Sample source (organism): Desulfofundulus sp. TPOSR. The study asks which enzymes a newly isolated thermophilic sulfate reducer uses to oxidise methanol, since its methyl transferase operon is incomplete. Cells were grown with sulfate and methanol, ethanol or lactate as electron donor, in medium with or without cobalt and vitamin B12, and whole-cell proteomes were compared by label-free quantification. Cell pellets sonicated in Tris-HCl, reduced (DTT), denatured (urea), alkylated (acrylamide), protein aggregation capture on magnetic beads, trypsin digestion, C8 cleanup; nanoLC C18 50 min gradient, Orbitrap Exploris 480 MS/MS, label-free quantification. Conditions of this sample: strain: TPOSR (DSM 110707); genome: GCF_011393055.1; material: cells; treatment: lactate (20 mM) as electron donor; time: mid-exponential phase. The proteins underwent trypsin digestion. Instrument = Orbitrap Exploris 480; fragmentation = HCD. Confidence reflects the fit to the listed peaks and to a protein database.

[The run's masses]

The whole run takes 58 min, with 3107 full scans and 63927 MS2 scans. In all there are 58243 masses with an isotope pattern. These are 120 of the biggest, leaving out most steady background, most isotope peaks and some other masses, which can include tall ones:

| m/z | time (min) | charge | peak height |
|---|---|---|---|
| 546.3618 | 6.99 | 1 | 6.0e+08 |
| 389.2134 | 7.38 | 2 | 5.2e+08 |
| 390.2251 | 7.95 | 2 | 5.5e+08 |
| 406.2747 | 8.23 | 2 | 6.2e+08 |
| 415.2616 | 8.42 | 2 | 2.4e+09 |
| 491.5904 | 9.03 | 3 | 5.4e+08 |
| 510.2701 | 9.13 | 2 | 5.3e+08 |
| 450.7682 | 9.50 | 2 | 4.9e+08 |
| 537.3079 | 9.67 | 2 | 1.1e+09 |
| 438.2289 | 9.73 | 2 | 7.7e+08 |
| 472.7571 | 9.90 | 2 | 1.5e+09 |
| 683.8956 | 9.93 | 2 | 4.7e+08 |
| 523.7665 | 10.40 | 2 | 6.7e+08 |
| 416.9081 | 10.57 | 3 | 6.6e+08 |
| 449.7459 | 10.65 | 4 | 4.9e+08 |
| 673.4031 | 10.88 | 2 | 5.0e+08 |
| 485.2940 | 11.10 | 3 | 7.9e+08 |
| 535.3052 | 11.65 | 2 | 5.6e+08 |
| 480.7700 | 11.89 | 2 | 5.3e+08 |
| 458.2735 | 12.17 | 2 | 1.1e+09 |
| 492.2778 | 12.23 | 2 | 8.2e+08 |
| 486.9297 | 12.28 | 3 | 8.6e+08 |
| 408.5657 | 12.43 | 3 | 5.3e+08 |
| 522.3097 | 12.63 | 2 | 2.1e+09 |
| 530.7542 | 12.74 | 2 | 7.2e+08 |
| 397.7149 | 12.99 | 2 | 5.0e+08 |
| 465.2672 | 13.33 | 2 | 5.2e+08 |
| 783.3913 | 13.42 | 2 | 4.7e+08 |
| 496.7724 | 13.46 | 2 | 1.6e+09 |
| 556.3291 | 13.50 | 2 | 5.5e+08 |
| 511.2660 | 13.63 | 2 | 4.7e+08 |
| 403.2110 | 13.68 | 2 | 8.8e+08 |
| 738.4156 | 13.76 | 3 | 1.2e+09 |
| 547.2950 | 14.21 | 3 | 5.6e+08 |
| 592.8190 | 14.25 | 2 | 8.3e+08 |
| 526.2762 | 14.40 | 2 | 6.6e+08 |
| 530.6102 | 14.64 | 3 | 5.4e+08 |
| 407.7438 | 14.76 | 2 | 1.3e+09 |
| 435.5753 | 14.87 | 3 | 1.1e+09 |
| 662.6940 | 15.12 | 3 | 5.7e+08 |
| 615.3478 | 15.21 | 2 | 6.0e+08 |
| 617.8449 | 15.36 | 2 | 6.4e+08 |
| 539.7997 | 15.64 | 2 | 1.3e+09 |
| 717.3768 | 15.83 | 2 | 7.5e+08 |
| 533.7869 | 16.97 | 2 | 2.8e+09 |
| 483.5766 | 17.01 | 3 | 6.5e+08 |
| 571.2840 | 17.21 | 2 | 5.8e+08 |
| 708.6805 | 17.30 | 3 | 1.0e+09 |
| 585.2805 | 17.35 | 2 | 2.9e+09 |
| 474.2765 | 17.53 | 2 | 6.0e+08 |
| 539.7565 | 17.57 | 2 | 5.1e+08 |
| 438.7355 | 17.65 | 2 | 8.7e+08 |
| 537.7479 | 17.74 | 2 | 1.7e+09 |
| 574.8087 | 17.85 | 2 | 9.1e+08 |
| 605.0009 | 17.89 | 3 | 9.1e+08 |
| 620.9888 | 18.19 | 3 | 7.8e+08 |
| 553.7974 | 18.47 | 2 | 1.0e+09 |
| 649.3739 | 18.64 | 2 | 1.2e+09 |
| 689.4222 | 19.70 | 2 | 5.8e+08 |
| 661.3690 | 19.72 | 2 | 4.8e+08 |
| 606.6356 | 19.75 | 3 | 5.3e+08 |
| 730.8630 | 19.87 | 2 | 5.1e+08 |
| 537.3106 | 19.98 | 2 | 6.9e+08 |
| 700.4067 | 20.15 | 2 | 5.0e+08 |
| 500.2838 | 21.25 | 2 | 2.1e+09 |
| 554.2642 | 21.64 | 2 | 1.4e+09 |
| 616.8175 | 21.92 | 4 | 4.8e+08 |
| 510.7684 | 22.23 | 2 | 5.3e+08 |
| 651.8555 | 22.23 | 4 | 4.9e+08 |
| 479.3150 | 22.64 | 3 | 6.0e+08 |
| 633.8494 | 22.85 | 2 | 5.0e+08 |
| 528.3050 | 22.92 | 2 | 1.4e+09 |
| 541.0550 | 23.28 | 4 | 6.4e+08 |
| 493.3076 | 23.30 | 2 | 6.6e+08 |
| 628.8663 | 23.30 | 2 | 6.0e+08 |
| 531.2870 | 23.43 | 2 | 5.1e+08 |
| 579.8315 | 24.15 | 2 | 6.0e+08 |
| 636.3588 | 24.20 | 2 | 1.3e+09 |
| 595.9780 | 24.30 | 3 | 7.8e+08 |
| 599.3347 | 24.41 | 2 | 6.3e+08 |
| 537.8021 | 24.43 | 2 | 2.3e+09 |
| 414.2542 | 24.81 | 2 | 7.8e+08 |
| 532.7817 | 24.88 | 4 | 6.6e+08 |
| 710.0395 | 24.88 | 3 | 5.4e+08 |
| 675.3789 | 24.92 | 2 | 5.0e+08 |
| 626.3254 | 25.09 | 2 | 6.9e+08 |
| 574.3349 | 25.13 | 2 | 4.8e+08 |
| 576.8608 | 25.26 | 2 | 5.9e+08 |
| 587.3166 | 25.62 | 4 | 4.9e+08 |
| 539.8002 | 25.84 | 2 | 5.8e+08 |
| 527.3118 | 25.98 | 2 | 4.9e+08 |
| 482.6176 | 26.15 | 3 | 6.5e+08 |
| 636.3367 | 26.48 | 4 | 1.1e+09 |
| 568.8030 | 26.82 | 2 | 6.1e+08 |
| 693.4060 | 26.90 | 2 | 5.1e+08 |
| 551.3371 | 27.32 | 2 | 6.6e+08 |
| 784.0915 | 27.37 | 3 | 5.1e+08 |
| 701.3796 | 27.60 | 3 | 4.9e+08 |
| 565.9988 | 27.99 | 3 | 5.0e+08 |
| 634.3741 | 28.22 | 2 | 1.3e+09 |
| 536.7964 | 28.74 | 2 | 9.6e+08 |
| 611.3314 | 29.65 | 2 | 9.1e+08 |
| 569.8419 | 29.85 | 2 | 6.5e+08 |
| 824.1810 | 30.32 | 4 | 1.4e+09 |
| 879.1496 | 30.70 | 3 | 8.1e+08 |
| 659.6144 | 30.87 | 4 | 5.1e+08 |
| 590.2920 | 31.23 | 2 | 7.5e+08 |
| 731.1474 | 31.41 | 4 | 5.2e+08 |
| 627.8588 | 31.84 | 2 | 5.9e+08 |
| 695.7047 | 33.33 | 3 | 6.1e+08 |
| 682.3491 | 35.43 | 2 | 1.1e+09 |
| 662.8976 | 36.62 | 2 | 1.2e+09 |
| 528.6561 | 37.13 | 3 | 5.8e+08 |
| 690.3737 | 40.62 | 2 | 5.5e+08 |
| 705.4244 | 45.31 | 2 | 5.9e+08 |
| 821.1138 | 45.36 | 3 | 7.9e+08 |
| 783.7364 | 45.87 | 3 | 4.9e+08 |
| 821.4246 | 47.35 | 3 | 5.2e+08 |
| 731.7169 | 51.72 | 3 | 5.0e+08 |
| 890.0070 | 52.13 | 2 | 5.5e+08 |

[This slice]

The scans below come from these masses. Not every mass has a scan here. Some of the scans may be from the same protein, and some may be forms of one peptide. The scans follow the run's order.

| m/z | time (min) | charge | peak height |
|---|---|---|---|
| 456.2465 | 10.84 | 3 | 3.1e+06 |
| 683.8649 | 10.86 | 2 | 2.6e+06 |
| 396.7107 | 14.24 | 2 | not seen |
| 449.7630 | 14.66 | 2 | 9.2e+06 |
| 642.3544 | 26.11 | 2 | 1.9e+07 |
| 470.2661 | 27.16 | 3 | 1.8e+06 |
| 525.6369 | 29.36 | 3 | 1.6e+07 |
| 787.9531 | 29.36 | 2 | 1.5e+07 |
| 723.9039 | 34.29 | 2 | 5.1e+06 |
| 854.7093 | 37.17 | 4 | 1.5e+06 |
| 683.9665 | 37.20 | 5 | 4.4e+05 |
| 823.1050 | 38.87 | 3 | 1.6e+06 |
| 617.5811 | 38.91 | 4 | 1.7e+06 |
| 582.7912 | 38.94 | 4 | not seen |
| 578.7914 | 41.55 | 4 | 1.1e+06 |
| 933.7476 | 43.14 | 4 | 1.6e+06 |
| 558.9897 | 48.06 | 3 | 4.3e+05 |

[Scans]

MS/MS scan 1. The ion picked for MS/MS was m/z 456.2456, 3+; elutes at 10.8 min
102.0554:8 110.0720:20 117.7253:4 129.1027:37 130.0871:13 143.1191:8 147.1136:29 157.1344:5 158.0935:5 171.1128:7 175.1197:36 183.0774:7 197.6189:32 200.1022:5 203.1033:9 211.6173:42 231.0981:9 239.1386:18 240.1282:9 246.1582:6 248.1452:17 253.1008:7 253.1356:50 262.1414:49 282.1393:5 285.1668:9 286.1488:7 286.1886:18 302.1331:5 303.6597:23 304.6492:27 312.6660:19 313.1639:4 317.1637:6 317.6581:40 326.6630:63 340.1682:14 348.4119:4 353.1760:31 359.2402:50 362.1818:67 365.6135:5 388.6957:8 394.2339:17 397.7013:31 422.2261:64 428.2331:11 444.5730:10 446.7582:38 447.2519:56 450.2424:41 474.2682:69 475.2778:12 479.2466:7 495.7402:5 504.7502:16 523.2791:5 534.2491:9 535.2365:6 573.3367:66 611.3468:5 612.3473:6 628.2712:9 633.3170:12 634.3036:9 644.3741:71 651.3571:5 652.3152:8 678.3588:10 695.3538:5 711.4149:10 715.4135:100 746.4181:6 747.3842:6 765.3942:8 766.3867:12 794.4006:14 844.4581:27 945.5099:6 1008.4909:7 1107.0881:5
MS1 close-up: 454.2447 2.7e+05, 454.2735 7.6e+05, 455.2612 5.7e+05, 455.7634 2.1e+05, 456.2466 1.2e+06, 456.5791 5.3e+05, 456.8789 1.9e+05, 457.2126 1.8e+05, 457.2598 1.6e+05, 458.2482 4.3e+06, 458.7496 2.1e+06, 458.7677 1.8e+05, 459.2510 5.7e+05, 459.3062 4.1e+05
Proposed sequence: RAGHTEAAVDLAR - 0.99
From: Riboflavin biosynthesis protein RibBA (ribBA, A0A1M6KFX9, Desulfofundulus thermosubterraneus)
Peak labels:
imm. E	102.0554
imm. H	110.0720
internal AV-CO	143.1191
y1-NH3	158.0935
internal AV	171.1128
y1	175.1197
b4-NH3++	203.1033
b4++	211.6173
internal TE	231.0981
y2	246.1582
b5-H2O++	253.1356
b5++	262.1414
b3	285.1668
b6-H2O++	317.6581
b6++	326.6630
b7-H2O++	353.1760
y3	359.2402
b7++	362.1818
b8-H2O++	388.6957
a4	394.2339
b8++	397.7013
b4	422.2261
parent-H2O+++	450.2424
y4	474.2682
b10-H2O++	495.7402
b10++	504.7502
b5	523.2791
y5	573.3367
b6-H2O	634.3036
y6	644.3741
b6	652.3152
y7	715.4135
b8	794.4006
y8	844.4581
y9	945.5099
b10	1008.4909

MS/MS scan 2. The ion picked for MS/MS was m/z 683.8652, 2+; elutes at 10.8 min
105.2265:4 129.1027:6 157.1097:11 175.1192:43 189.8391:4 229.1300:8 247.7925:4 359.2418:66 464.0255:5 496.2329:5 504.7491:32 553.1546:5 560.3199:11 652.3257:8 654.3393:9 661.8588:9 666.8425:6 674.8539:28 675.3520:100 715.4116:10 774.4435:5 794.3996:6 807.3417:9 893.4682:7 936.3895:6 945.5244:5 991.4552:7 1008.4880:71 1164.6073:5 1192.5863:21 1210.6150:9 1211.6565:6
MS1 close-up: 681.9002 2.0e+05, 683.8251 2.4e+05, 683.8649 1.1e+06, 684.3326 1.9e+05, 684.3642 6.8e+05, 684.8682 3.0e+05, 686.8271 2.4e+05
The same neutral mass as scan 1, at another charge and at about the same time. The peaks in common include scan 1's b6, b8, b10, b10++, y1, y3 and y7.
Proposed sequence: RAGHTEAAVDLAR - 0.99
From: Riboflavin biosynthesis protein RibBA (ribBA, A0A1M6KFX9, Desulfofundulus thermosubterraneus)
Peak labels:
y1-H2O	157.1097
y1	175.1192
y2-NH3	229.1300
y3	359.2418
b10-NH3++	496.2329
b10++	504.7491
b6	652.3257
parent-H2O++	674.8539
parent-NH3++	675.3520
y7	715.4116
b8	794.3996
b9	893.4682
b10-NH3	991.4552
b10	1008.4880
b12	1192.5863
y12	1210.6150

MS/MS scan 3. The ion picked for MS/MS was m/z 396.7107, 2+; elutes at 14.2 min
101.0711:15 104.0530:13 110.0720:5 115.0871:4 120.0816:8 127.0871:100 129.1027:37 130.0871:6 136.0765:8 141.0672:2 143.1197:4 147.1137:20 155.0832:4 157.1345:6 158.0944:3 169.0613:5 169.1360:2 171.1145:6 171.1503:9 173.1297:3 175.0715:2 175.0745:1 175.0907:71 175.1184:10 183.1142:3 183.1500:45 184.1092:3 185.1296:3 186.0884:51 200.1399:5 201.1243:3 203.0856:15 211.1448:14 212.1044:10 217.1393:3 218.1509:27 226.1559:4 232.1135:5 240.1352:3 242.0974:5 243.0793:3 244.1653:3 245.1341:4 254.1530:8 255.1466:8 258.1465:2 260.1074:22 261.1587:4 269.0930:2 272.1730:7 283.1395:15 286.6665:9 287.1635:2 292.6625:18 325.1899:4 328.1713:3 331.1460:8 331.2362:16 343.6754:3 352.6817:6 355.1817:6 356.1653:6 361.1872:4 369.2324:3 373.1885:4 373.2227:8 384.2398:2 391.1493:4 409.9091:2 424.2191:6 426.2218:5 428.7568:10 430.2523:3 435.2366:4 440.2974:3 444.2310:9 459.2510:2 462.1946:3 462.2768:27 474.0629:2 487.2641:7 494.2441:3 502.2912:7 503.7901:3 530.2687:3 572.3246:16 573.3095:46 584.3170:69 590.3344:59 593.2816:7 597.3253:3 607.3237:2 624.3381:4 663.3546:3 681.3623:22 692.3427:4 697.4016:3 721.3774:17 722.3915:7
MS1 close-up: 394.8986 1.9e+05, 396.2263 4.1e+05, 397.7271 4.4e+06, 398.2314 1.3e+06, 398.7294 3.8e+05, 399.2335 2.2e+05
Proposed sequence: AMQMIAK - 0.99
From: Riboflavin biosynthesis protein RibBA (ribBA, A0A1M6KFX9, Desulfofundulus thermosubterraneus)
Peak labels:
imm. Q	101.0711
imm. M	104.0530
y1-H2O	129.1027
y1-NH3	130.0871
y1	147.1137
a2	175.0907
y2-H2O	200.1399
y2-NH3	201.1243
b2	203.0856
y2	218.1509
b3	331.1460
y3	331.2362
y6-NH3++	352.6817
internal MQM	391.1493
internal QMIA	444.2310
y4	462.2768
y5-NH3	573.3095
y5	590.3344
y6	721.3774

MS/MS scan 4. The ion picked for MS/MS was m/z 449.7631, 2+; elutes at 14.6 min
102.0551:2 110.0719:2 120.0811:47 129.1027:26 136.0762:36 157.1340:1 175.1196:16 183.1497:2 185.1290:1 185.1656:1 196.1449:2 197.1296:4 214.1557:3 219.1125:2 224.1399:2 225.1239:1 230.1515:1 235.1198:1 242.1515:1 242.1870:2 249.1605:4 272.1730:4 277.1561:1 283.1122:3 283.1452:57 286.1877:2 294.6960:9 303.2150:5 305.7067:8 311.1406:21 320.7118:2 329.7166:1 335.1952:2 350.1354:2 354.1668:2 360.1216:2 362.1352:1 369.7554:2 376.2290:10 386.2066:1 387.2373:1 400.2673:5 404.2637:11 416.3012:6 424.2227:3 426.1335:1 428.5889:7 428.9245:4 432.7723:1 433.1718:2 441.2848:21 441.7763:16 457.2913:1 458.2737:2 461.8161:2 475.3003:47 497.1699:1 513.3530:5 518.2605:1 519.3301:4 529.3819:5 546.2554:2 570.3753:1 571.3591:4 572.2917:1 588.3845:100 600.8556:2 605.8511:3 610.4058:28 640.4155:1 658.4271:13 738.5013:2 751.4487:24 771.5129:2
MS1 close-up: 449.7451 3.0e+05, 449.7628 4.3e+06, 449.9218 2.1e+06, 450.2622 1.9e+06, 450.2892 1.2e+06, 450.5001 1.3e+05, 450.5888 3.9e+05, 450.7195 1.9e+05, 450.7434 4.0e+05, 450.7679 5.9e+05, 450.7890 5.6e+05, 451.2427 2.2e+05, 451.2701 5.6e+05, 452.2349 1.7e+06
Proposed sequence: FYLATKR - 0.99
From: Riboflavin biosynthesis protein RibBA (ribBA, A0A1M6KFX9, Desulfofundulus thermosubterraneus)
Peak labels:
imm. F	120.0811
imm. Y	136.0762
internal LA-CO	157.1340
y1	175.1196
internal LA	185.1290
internal TK	230.1515
internal YL-CO	249.1605
internal YL	277.1561
a2	283.1452
y2-NH3	286.1877
y5++	294.6960
y2	303.2150
b2	311.1406
y6++	376.2290
y3-NH3	387.2373
y3	404.2637
b3	424.2227
y4-H2O	457.2913
y4-NH3	458.2737
y4	475.3003
y5-H2O	570.3753
y5-NH3	571.3591
y5	588.3845
y6	751.4487
Apparently also in the isolation window: M(ox)YDALKPIKPR/3 at m/z 449.92, with y2 272.1730, y3 400.2673, b3 426.1335, b4 497.1699, y4 513.3530, y5 610.4058, y6 738.5013

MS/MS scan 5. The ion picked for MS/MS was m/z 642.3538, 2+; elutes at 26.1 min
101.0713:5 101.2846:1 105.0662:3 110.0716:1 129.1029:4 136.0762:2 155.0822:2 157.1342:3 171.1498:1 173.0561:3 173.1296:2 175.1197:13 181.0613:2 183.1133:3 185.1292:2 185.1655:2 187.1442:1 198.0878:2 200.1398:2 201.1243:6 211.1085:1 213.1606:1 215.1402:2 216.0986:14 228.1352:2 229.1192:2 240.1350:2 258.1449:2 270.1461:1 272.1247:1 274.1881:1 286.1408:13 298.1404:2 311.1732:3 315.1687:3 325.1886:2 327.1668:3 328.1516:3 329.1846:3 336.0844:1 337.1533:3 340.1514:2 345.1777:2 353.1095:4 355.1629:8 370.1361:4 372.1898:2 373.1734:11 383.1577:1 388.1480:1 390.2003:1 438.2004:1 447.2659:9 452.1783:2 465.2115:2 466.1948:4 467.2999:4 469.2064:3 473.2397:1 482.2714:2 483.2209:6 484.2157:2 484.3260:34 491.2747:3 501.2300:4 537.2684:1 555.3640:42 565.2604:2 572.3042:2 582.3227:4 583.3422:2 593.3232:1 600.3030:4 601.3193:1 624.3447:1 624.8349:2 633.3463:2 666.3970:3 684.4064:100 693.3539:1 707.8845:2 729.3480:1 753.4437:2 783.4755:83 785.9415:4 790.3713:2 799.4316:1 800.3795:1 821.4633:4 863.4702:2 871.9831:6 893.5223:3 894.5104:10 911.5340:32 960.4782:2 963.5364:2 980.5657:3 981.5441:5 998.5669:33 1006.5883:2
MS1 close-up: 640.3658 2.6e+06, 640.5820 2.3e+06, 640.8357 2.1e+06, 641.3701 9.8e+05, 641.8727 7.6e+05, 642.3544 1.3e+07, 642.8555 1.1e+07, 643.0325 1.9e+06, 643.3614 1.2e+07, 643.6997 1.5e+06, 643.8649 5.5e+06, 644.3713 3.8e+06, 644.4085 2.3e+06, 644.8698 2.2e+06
Proposed sequence: GDLSQVEAPLVR - 0.99
From: Riboflavin biosynthesis protein RibBA (ribBA, A0A1M6KFX9, Desulfofundulus thermosubterraneus)
Peak labels:
imm. Q	101.0713
b2	173.0561
internal LS-CO	173.1296
y1	175.1197
internal LS-H2O	183.1133
internal LV-CO	185.1655
internal SQ-H2O	198.0878
internal QV-CO	200.1398
internal LS	201.1243
internal LV	213.1606
internal SQ	216.0986
internal QV	228.1352
internal DL	229.1192
a3	258.1449
y2	274.1881
b3	286.1408
internal EAP	298.1404
internal LSQ-H2O	311.1732
internal SQV	315.1687
internal LSQ	329.1846
a4	345.1777
b4-H2O	355.1629
b4	373.1734
y8-H2O++	447.2659
y4-NH3	467.2999
a5	473.2397
b5-H2O	483.2209
y4	484.3260
y9-NH3++	491.2747
b5	501.2300
y5	555.3640
a6	572.3042
b6	600.3030
parent-H2O++	633.3463
y6-H2O	666.3970
y6	684.4064
b7	729.3480
y7	783.4755
b8	800.3795
y8-H2O	893.5223
y8-NH3	894.5104
y8	911.5340
y9-NH3	981.5441
y9	998.5669

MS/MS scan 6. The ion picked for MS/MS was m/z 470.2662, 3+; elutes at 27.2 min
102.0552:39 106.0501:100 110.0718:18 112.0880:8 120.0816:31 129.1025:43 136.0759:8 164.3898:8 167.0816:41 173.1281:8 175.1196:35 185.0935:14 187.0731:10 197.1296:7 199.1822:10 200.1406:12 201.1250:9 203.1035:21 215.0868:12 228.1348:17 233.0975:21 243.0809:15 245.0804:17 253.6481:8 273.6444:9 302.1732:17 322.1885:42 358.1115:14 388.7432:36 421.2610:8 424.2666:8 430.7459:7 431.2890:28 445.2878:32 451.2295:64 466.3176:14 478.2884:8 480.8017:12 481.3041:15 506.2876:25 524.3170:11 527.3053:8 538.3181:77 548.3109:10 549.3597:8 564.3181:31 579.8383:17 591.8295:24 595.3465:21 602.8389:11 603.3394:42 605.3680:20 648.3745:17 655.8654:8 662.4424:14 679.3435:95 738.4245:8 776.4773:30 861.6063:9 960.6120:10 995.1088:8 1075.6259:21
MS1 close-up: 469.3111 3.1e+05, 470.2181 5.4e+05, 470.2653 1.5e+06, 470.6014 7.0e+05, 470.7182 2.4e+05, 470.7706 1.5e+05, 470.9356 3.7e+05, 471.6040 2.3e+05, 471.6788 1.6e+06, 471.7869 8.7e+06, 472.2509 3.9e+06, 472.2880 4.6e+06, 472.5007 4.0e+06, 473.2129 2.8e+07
Proposed sequence: KLGHLLNIADEVS - 0.99
From: Riboflavin biosynthesis protein RibBA (ribBA, A0A1M6KFX9, Desulfofundulus thermosubterraneus)
Peak labels:
imm. E	102.0552
y1	106.0501
imm. H	110.0718
b7++	388.7432
b8++	445.2878
b9++	480.8017
b10++	538.3181
b5	549.3597
b11++	602.8389
b6	662.4424
b7	776.4773
b9	960.6120
b10	1075.6259

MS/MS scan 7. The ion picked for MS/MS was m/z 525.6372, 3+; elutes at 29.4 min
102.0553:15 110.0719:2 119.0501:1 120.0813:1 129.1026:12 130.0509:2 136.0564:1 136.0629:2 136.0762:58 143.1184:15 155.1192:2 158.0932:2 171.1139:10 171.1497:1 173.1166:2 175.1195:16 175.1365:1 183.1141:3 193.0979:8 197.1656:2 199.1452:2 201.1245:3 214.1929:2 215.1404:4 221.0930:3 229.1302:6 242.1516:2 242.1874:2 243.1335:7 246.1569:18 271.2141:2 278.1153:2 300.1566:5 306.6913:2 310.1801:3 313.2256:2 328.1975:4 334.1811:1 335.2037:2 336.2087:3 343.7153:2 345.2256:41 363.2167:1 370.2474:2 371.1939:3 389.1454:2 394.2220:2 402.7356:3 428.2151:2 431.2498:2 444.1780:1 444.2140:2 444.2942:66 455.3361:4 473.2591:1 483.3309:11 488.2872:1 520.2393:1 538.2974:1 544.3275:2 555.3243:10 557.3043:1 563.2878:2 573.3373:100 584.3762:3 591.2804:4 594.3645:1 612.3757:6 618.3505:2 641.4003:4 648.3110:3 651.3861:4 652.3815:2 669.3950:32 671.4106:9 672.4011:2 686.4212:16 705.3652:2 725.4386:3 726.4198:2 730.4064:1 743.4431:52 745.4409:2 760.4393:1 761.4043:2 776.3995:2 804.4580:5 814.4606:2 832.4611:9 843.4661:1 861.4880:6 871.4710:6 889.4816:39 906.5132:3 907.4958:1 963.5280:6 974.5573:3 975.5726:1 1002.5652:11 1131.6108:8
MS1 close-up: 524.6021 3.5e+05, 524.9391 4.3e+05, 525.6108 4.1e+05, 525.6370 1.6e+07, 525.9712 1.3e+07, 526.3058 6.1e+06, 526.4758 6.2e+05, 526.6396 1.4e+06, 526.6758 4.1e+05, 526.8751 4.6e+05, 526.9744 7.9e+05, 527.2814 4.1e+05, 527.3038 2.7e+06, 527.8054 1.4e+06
Proposed sequence: KIAGLEGYGLEVVAR - 0.99
From: Riboflavin biosynthesis protein RibBA (ribBA, A0A1M6KFX9, Desulfofundulus thermosubterraneus)
Peak labels:
imm. E	102.0553
imm. Y	136.0762
internal GL-CO	143.1184
y1-NH3	158.0932
internal GL	171.1139
internal VV-CO	171.1497
y3++	173.1166
y1	175.1195
internal GY-CO	193.0979
internal VV	199.1452
a2	214.1929
internal LE-CO	215.1404
internal GY	221.0930
y2-NH3	229.1302
internal IAG	242.1516
b2	242.1874
internal LE	243.1335
y2	246.1569
internal GYG	278.1153
internal GLE	300.1566
b6++	306.6913
b3	313.2256
y3-NH3	328.1975
b7++	335.2037
y6++	343.7153
y3	345.2256
y7-H2O++	363.2167
b4	370.2474
internal AGLE	371.1939
y4	444.2942
a5	455.3361
y9-H2O++	473.2591
b5	483.3309
y5-H2O	555.3243
b11-H2O++	557.3043
y5	573.3373
a6	584.3762
b6-H2O	594.3645
b6	612.3757
a7	641.4003
b7-H2O	651.3861
b7	669.3950
y6	686.4212
y7-H2O	725.4386
y7-NH3	726.4198
y7	743.4431
b8	832.4611
a9	861.4880
b9-H2O	871.4710
b9	889.4816
y8	906.5132
y9	963.5280
b10	1002.5652
b11	1131.6108

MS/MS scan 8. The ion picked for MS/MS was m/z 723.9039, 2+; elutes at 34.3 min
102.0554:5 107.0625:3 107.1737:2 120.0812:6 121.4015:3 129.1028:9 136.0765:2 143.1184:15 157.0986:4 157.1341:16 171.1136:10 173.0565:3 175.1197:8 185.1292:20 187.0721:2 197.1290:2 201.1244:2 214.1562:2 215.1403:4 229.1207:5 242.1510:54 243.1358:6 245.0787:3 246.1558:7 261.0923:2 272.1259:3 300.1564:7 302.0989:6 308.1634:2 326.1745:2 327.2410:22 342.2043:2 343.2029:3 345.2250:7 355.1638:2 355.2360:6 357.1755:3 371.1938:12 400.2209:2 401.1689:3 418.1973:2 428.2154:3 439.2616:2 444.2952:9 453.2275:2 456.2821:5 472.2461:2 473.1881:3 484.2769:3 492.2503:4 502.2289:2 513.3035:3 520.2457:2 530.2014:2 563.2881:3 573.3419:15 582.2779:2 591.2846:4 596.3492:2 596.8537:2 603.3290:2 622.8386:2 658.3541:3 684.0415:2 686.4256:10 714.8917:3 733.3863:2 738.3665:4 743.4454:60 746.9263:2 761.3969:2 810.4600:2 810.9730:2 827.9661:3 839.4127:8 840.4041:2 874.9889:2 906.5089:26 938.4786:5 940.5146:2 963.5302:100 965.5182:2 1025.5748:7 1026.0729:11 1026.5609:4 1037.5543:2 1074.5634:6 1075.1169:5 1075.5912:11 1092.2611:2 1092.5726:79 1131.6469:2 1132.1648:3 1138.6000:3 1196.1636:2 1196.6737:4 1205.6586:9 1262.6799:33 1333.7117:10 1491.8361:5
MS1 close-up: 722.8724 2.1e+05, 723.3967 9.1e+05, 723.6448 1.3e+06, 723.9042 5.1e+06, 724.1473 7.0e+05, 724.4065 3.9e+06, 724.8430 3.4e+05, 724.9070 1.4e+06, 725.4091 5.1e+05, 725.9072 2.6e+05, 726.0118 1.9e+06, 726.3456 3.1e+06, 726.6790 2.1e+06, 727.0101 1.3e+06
Relative to scan 7, this peptide measures about 128.10 Da lighter. The peaks in common include that scan's y2, y3, y4, y5, y6, y7, y8 and y9. Moved by the same mass: scan 7's b3 to 185.1292 (b2 here), b4 to 242.1510 (b3 here), b5 to 355.2360 (b4 here), b6 to 484.2769 (b5 here).
Proposed sequence: IAGLEGYGLEVVAR - 0.99
From: Riboflavin biosynthesis protein RibBA (ribBA, A0A1M6KFX9, Desulfofundulus thermosubterraneus)
Peak labels:
imm. E	102.0554
imm. Y	136.0765
internal GL-CO	143.1184
a2	157.1341
internal GL	171.1136
y1	175.1197
b2	185.1292
internal EG	187.0721
internal EV-CO	201.1244
a3	214.1562
internal LE-CO	215.1403
internal EV	229.1207
b3	242.1510
internal LE	243.1358
y2	246.1558
internal GLE	300.1564
a4	327.2410
internal LEV	342.2043
y3	345.2250
b4	355.2360
internal GLEG	357.1755
internal AGLE	371.1938
y4	444.2952
a5	456.2821
b5	484.2769
y5	573.3419
y11++	603.3290
y12-H2O++	622.8386
y13-H2O++	658.3541
y6	686.4256
y7	743.4454
y8	906.5089
y9	963.5302
y10-H2O	1074.5634
y10	1092.5726
y11	1205.6586
y12	1262.6799
y13	1333.7117

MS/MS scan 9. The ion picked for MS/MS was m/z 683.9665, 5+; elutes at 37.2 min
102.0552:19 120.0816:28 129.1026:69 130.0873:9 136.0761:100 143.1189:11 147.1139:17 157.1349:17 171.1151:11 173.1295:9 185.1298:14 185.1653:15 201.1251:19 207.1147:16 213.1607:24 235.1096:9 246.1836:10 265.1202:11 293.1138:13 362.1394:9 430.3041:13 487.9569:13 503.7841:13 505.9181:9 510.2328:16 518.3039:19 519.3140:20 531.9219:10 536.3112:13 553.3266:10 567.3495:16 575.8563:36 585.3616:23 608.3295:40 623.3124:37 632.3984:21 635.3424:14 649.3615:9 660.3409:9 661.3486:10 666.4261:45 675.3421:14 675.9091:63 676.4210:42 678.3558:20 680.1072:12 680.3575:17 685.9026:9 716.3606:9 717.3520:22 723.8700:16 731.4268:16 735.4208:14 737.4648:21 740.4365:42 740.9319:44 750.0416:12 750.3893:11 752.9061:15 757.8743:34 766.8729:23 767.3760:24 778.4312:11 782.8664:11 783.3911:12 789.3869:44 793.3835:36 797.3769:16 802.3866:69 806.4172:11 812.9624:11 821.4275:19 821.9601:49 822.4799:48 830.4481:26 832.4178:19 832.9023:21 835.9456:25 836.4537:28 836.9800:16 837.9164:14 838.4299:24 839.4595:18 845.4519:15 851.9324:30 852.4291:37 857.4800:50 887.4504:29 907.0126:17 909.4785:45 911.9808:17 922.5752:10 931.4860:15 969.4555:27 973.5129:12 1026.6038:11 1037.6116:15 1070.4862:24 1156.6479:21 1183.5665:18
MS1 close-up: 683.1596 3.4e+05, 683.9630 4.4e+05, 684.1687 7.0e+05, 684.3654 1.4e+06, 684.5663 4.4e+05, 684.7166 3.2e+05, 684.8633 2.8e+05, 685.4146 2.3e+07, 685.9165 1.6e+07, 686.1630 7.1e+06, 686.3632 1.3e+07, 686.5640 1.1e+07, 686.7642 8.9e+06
Proposed sequence: VDSAHLPTKYGDFTAVAYESLLDGKGHLALVK - 0.99
From: Riboflavin biosynthesis protein RibBA (ribBA, A0A1M6KFX9, Desulfofundulus thermosubterraneus)
Peak labels:
imm. E	102.0552
imm. F	120.0816
y1-H2O	129.1026
y1-NH3	130.0873
imm. Y	136.0761
y1	147.1139
y2	246.1836
y4	430.3041
b5	510.2328
y10++	519.3140
y11++	575.8563
b6	623.3124
y12++	632.3984
y13++	675.9091
parent-H2O^5	680.3575
b13++	716.3606
y14-H2O++	731.4268
y7	737.4648
y14++	740.4365
y14++ iso1	740.9319
b14-H2O++	757.8743
b14++	766.8729
b14++ iso1	767.3760
b15-H2O++	793.3835
b15++	802.3866
y15-H2O++	812.9624
b8	821.4275
y15++	821.9601
b16++	851.9324
b16++ iso1	852.4291
y16++	857.4800
b17++	887.4504
y17++	907.0126
y9	922.5752
b9-H2O	931.4860
y10	1037.6116

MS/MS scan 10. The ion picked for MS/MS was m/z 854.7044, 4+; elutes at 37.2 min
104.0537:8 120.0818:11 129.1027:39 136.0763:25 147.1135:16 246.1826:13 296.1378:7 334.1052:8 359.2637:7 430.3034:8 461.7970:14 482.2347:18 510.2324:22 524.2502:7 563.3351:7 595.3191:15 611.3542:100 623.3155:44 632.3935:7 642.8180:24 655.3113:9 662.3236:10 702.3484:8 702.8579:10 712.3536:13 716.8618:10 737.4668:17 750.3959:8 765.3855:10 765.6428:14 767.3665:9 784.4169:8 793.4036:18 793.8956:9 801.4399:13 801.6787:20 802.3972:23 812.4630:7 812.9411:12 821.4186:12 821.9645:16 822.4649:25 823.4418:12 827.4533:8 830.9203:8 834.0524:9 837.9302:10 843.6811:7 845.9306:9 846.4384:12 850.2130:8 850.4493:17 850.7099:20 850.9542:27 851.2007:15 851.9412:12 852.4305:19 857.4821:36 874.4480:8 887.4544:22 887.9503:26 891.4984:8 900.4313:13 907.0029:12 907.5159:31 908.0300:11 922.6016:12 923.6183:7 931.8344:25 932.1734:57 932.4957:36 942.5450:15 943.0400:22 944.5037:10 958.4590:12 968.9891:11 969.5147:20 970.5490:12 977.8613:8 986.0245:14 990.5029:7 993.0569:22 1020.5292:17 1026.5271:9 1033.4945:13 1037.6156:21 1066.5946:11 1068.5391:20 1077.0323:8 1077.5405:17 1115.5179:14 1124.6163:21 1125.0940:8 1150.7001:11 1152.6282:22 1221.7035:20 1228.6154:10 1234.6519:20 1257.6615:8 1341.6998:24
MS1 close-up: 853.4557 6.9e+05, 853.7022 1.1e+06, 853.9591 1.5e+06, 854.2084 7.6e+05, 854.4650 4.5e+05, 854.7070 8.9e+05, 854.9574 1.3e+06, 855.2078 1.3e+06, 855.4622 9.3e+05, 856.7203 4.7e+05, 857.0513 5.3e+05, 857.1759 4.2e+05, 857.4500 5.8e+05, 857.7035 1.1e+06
Same neutral mass as scan 9, at another charge and at about the same time. Shared peaks include scan 9's y2, y4, y7, y10, y12++, y15++, y16++ and y17++.
Proposed sequence: VDSAHLPTKYGDFTAVAYESLLDGKGHLALVK - 0.99
From: Riboflavin biosynthesis protein RibBA (ribBA, A0A1M6KFX9, Desulfofundulus thermosubterraneus)
Peak labels:
imm. F	120.0818
y1-H2O	129.1027
imm. Y	136.0763
y1	147.1135
y2	246.1826
internal SAH	296.1378
y3	359.2637
y4	430.3034
y9++	461.7970
a5	482.2347
b5	510.2324
a6	595.3191
b6	623.3155
y12++	632.3935
b12++	642.8180
b7-H2O	702.3484
y7	737.4668
b15++	802.3972
b8	821.4186
y15++	821.9645
y15++ iso1	822.4649
parent-H2O++++	850.2130
parent-NH3++++	850.4493
b16++	851.9412
y16++	857.4821
b17++	887.4544
b17++ iso1	887.9503
y17++	907.0029
y9	922.6016
y26+++	931.8344
y26+++ iso1	932.1734
b9-NH3	932.4957
y18++	942.5450
y18++ iso1	943.0400
b18++	968.9891
y27+++	969.5147
y19++	993.0569
b19++	1033.4945
y10	1037.6156
y20++	1066.5946
b20++	1077.0323
b20++ iso1	1077.5405
y11	1150.7001
y22++	1152.6282

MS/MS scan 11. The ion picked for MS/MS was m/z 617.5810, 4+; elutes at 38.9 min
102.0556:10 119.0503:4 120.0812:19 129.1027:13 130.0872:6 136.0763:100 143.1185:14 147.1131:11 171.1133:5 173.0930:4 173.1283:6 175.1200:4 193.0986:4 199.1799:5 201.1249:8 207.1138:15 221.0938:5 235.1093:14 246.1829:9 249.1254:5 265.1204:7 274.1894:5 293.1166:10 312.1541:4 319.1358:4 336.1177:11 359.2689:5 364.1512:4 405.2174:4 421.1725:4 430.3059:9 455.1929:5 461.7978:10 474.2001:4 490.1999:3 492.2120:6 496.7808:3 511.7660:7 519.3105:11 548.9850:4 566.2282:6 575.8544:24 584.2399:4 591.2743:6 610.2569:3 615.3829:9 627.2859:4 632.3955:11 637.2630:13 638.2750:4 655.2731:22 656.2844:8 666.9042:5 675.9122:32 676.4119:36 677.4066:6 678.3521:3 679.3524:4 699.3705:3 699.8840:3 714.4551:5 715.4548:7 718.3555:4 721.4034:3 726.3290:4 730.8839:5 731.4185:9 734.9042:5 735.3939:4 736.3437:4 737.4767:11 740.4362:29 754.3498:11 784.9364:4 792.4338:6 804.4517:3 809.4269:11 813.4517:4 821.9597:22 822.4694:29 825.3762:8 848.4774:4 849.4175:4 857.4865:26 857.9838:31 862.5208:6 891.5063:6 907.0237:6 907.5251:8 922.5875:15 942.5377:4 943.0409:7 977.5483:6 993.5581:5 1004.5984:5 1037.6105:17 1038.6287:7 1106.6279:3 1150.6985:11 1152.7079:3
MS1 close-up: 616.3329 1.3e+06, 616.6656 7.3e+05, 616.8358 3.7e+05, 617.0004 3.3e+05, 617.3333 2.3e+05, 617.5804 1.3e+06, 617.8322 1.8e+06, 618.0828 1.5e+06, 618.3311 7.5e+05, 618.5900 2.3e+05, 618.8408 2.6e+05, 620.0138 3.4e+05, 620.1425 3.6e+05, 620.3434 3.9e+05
Compared with scan 10, this peptide measures about 948.49 Da lighter. Recurring here: scan 10's y9++, y10, y11, y12++, y15++, y16++, y17++ and y18++.
Proposed sequence: YGDFTAVAYESLLDGKGHLALVK - 0.99
From: Riboflavin biosynthesis protein RibBA (ribBA, A0A1M6KFX9, Desulfofundulus thermosubterraneus)
Peak labels:
imm. E	102.0556
imm. F	120.0812
y1-H2O	129.1027
y1-NH3	130.0872
imm. Y	136.0763
internal AV-CO	143.1185
y1	147.1131
internal AV	171.1133
internal TA	173.0930
internal SL-CO	173.1283
a2	193.0986
internal SL	201.1249
internal AY-CO	207.1138
b2	221.0938
internal AY	235.1093
y2	246.1829
internal FT	249.1254
internal YE-CO	265.1204
internal YE	293.1166
b3	336.1177
y3	359.2689
internal DFT	364.1512
internal AVAY	405.2174
internal GDFT	421.1725
y4	430.3059
y9++	461.7978
y10++	519.3105
b5-H2O	566.2282
y11++	575.8544
b5	584.2399
y12++	632.3955
b6-H2O	637.2630
b6	655.2731
y13-H2O++	666.9042
y13++	675.9122
y13++ iso1	676.4119
y14-H2O++	731.4185
b7-H2O	736.3437
y7	737.4767
y14++	740.4362
b7	754.3498
y15-NH3++	813.4517
y15++	821.9597
b8	825.3762
y16-H2O++	848.4774
y16++	857.4865
y16++ iso1	857.9838
y17++	907.0237
y17++ iso1	907.5251
y9	922.5875
y18++	942.5377
y18++ iso1	943.0409
y10	1037.6105
y11	1150.6985

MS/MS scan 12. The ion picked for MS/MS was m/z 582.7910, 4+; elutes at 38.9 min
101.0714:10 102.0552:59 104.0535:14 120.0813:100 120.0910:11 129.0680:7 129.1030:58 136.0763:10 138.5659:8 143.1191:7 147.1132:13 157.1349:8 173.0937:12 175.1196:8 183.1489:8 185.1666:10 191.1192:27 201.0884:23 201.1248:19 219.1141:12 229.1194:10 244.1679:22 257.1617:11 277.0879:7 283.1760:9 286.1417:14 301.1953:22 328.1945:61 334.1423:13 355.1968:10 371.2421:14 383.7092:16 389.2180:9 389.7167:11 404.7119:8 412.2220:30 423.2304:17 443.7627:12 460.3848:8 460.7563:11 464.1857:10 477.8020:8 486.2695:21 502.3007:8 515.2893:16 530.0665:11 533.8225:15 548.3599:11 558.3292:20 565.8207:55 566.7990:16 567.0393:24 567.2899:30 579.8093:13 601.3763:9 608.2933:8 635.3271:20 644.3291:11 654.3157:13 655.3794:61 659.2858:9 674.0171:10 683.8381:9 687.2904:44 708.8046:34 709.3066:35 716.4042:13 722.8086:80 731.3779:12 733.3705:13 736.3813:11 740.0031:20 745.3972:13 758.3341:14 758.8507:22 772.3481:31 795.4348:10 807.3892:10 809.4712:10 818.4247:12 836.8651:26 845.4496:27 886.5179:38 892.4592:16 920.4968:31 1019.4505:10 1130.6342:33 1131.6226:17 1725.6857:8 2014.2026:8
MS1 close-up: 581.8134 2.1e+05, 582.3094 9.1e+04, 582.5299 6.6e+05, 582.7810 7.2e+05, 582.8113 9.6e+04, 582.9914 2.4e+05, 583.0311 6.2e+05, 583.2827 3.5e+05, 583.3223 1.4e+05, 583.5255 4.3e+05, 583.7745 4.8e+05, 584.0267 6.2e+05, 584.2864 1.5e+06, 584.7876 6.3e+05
Proposed sequence: M(ox)EFRFNTVEEAIEDIRQGK - 0.90
From: Riboflavin biosynthesis protein RibBA (ribBA, A0A1M6KFX9, Desulfofundulus thermosubterraneus)
Peak labels:
imm. Q	101.0714
imm. E	102.0552
imm. M	104.0535
imm. F	120.0813
y1-H2O	129.1030
y1	147.1132
b2	277.0879
y5++	301.1953
y7++	423.2304
y9++	515.2893
y10++	579.8093
y5	601.3763
y11-H2O++	635.3271
y11++	644.3291
b5-H2O	709.3066
y6	716.4042
y7	845.4496

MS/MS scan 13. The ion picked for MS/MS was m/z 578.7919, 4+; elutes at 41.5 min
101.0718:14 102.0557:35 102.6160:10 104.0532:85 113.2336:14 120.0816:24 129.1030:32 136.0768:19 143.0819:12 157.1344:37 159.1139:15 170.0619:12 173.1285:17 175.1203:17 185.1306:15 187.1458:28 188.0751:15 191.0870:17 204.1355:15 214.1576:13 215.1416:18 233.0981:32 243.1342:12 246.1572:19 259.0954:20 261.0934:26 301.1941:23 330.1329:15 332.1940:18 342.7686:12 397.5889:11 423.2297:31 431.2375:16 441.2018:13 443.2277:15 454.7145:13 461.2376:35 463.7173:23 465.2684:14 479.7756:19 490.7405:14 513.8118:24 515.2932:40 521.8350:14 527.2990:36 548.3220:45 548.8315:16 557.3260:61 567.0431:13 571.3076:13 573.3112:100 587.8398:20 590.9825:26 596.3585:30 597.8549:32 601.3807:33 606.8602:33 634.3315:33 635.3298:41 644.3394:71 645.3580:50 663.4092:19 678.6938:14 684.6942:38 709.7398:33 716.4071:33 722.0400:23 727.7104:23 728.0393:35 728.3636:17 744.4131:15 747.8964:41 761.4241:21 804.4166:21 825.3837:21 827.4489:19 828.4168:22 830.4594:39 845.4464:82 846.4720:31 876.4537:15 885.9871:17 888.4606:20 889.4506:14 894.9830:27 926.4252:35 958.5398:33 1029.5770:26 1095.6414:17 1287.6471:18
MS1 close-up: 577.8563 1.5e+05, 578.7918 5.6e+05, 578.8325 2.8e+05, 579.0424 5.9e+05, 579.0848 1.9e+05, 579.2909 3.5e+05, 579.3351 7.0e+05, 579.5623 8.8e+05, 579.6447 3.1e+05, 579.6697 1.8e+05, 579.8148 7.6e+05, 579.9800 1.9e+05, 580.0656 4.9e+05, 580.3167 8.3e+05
Relative to scan 12, the neutral mass is about 16.00 Da lighter. Recurring here: scan 12's y5, y5++, y6, y7, y7++, y9++ and y11++. Moved by the same mass: scan 12's b2 to 261.0934.
Proposed sequence: MEFRFNTVEEAIEDIRQGK - 0.99
From: Riboflavin biosynthesis protein RibBA (ribBA, A0A1M6KFX9, Desulfofundulus thermosubterraneus)
Peak labels:
imm. Q	101.0718
imm. E	102.0557
imm. M	104.0532
imm. F	120.0816
y1-H2O	129.1030
y2	204.1355
a2	233.0981
b2	261.0934
y5++	301.1941
internal EEA	330.1329
y3	332.1940
y7++	423.2297
b7-H2O++	454.7145
b7++	463.7173
y8++	479.7756
y9++	515.2932
y10-NH3++	571.3076
y5	601.3807
y11-H2O++	635.3298
y11++	644.3394
y17+++	684.6942
y6	716.4071
y18+++	727.7104
y18+++ iso1	728.0393
b6	825.3837
y7-H2O	827.4489
y7-NH3	828.4168
y7	845.4464
b7	926.4252
y8	958.5398
y9	1029.5770
y11	1287.6471

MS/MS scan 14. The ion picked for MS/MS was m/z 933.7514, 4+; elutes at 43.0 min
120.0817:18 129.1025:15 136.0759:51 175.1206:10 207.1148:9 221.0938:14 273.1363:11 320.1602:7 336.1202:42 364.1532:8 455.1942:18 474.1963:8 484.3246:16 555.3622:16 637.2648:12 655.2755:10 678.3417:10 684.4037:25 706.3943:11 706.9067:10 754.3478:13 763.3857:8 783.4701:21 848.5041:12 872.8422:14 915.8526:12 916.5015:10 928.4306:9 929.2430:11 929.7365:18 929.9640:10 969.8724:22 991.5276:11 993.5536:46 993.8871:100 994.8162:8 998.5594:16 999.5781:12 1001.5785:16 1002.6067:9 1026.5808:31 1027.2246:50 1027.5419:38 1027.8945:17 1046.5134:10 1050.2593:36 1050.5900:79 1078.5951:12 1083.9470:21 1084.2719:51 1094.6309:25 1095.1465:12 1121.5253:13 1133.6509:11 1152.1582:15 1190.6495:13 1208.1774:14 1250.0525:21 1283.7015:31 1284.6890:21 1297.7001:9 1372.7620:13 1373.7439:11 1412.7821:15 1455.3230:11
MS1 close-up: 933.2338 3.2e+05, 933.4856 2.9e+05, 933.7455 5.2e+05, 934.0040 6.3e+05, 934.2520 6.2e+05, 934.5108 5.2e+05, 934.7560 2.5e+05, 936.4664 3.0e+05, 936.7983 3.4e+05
Against scan 11, the neutral mass is about 1264.68 Da heavier. Recurring here: scan 11's b2, b3, b6 and b7. Shifted by that mass, divided by the ion's charge: scan 11's y11++ to 1208.1774 (y23++ here), y14++ to 1372.7620 (y26++ here).
Proposed sequence: YGDFTAVAYESLLDGKGHLALVKGDLSQVEAPLVR - 0.99
From: Riboflavin biosynthesis protein RibBA (ribBA, A0A1M6KFX9, Desulfofundulus thermosubterraneus)
Peak labels:
imm. F	120.0817
imm. Y	136.0759
y1	175.1206
b2	221.0938
internal FTA	320.1602
b3	336.1202
internal DFT	364.1532
y4	484.3246
y5	555.3622
b6-H2O	637.2648
b6	655.2755
y6	684.4037
y13++	706.3943
b7	754.3478
y7	783.4701
parent-H2O++++	929.2430
y27+++	969.8724
y28+++	993.5536
y28+++ iso1	993.8871
y9	998.5594
y19++	1001.5785
y29+++	1026.5808
b20-NH3++	1046.5134
y30+++	1050.2593
y30+++ iso1	1050.5900
y31+++	1083.9470
y31+++ iso1	1084.2719
y10-NH3	1094.6309
y23++	1208.1774
y12	1283.7015
y26++	1372.7620

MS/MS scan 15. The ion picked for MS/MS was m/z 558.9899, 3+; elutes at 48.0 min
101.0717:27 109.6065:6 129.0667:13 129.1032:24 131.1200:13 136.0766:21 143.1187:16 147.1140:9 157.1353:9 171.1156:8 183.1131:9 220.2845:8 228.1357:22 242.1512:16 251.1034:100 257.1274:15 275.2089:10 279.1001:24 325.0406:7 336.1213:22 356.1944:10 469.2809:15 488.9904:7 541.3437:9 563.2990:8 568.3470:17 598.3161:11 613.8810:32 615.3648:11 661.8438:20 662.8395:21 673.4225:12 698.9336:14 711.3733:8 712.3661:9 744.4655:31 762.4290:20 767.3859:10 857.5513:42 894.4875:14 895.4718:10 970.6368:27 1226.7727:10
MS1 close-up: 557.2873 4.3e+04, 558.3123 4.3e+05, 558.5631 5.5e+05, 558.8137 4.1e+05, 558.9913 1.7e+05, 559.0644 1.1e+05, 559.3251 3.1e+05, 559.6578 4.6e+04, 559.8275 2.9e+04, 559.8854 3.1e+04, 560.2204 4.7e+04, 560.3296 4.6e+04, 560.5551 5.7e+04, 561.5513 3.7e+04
Proposed sequence: DYGIGAQILADLGLKK - 0.99
From: Riboflavin biosynthesis protein RibBA (ribBA, A0A1M6KFX9, Desulfofundulus thermosubterraneus)
Peak labels:
imm. Q	101.0717
internal GA	129.0667
y1-H2O	129.1032
imm. Y	136.0766
internal GI-CO	143.1187
y1	147.1140
internal GI	171.1156
internal GIG	228.1357
internal QI	242.1512
a2	251.1034
internal GAQ	257.1274
y2	275.2089
b2	279.1001
b3	336.1213
y10-NH3++	541.3437
y12++	613.8810
y6	673.4225
y14++	698.9336
y7	744.4655
y8	857.5513
y9	970.6368

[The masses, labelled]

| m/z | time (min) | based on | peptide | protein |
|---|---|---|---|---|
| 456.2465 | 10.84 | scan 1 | RAGHTEAAVDLAR | ribBA |
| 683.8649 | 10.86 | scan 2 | RAGHTEAAVDLAR | ribBA |
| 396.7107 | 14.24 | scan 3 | AMQMIAK | ribBA |
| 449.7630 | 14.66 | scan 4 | FYLATKR | ribBA |
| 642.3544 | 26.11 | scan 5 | GDLSQVEAPLVR | ribBA |
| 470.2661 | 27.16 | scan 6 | KLGHLLNIADEVS | ribBA |
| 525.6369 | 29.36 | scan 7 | KIAGLEGYGLEVVAR | ribBA |
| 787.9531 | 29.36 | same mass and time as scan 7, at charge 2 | KIAGLEGYGLEVVAR | ribBA |
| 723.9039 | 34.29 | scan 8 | IAGLEGYGLEVVAR | ribBA |
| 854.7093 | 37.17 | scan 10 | VDSAHLPTKYGDFTAVAYESLLDGKGHLALVK | ribBA |
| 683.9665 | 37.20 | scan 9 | VDSAHLPTKYGDFTAVAYESLLDGKGHLALVK | ribBA |
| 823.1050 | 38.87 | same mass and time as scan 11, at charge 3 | YGDFTAVAYESLLDGKGHLALVK | ribBA |
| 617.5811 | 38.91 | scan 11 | YGDFTAVAYESLLDGKGHLALVK | ribBA |
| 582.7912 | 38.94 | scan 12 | M(ox)EFRFNTVEEAIEDIRQGK | ribBA |
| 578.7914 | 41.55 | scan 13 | MEFRFNTVEEAIEDIRQGK | ribBA |
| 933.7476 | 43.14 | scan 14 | YGDFTAVAYESLLDGKGHLALVKGDLSQVEAPLVR | ribBA |
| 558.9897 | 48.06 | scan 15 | DYGIGAQILADLGLKK | ribBA |

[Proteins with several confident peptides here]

- Scans 1, 2, 3, 4, 5, 6, 7, 8, 9, 10, 11, 12, 13, 14 and 15: 12 peptides of Riboflavin biosynthesis protein RibBA (ribBA, A0A1M6KFX9, Desulfofundulus thermosubterraneus). These scans cover residues 1-19, 141-153, 210-253, 278-284, 333-348, 358-372, 385-391 and 393-405 of its 405 residues.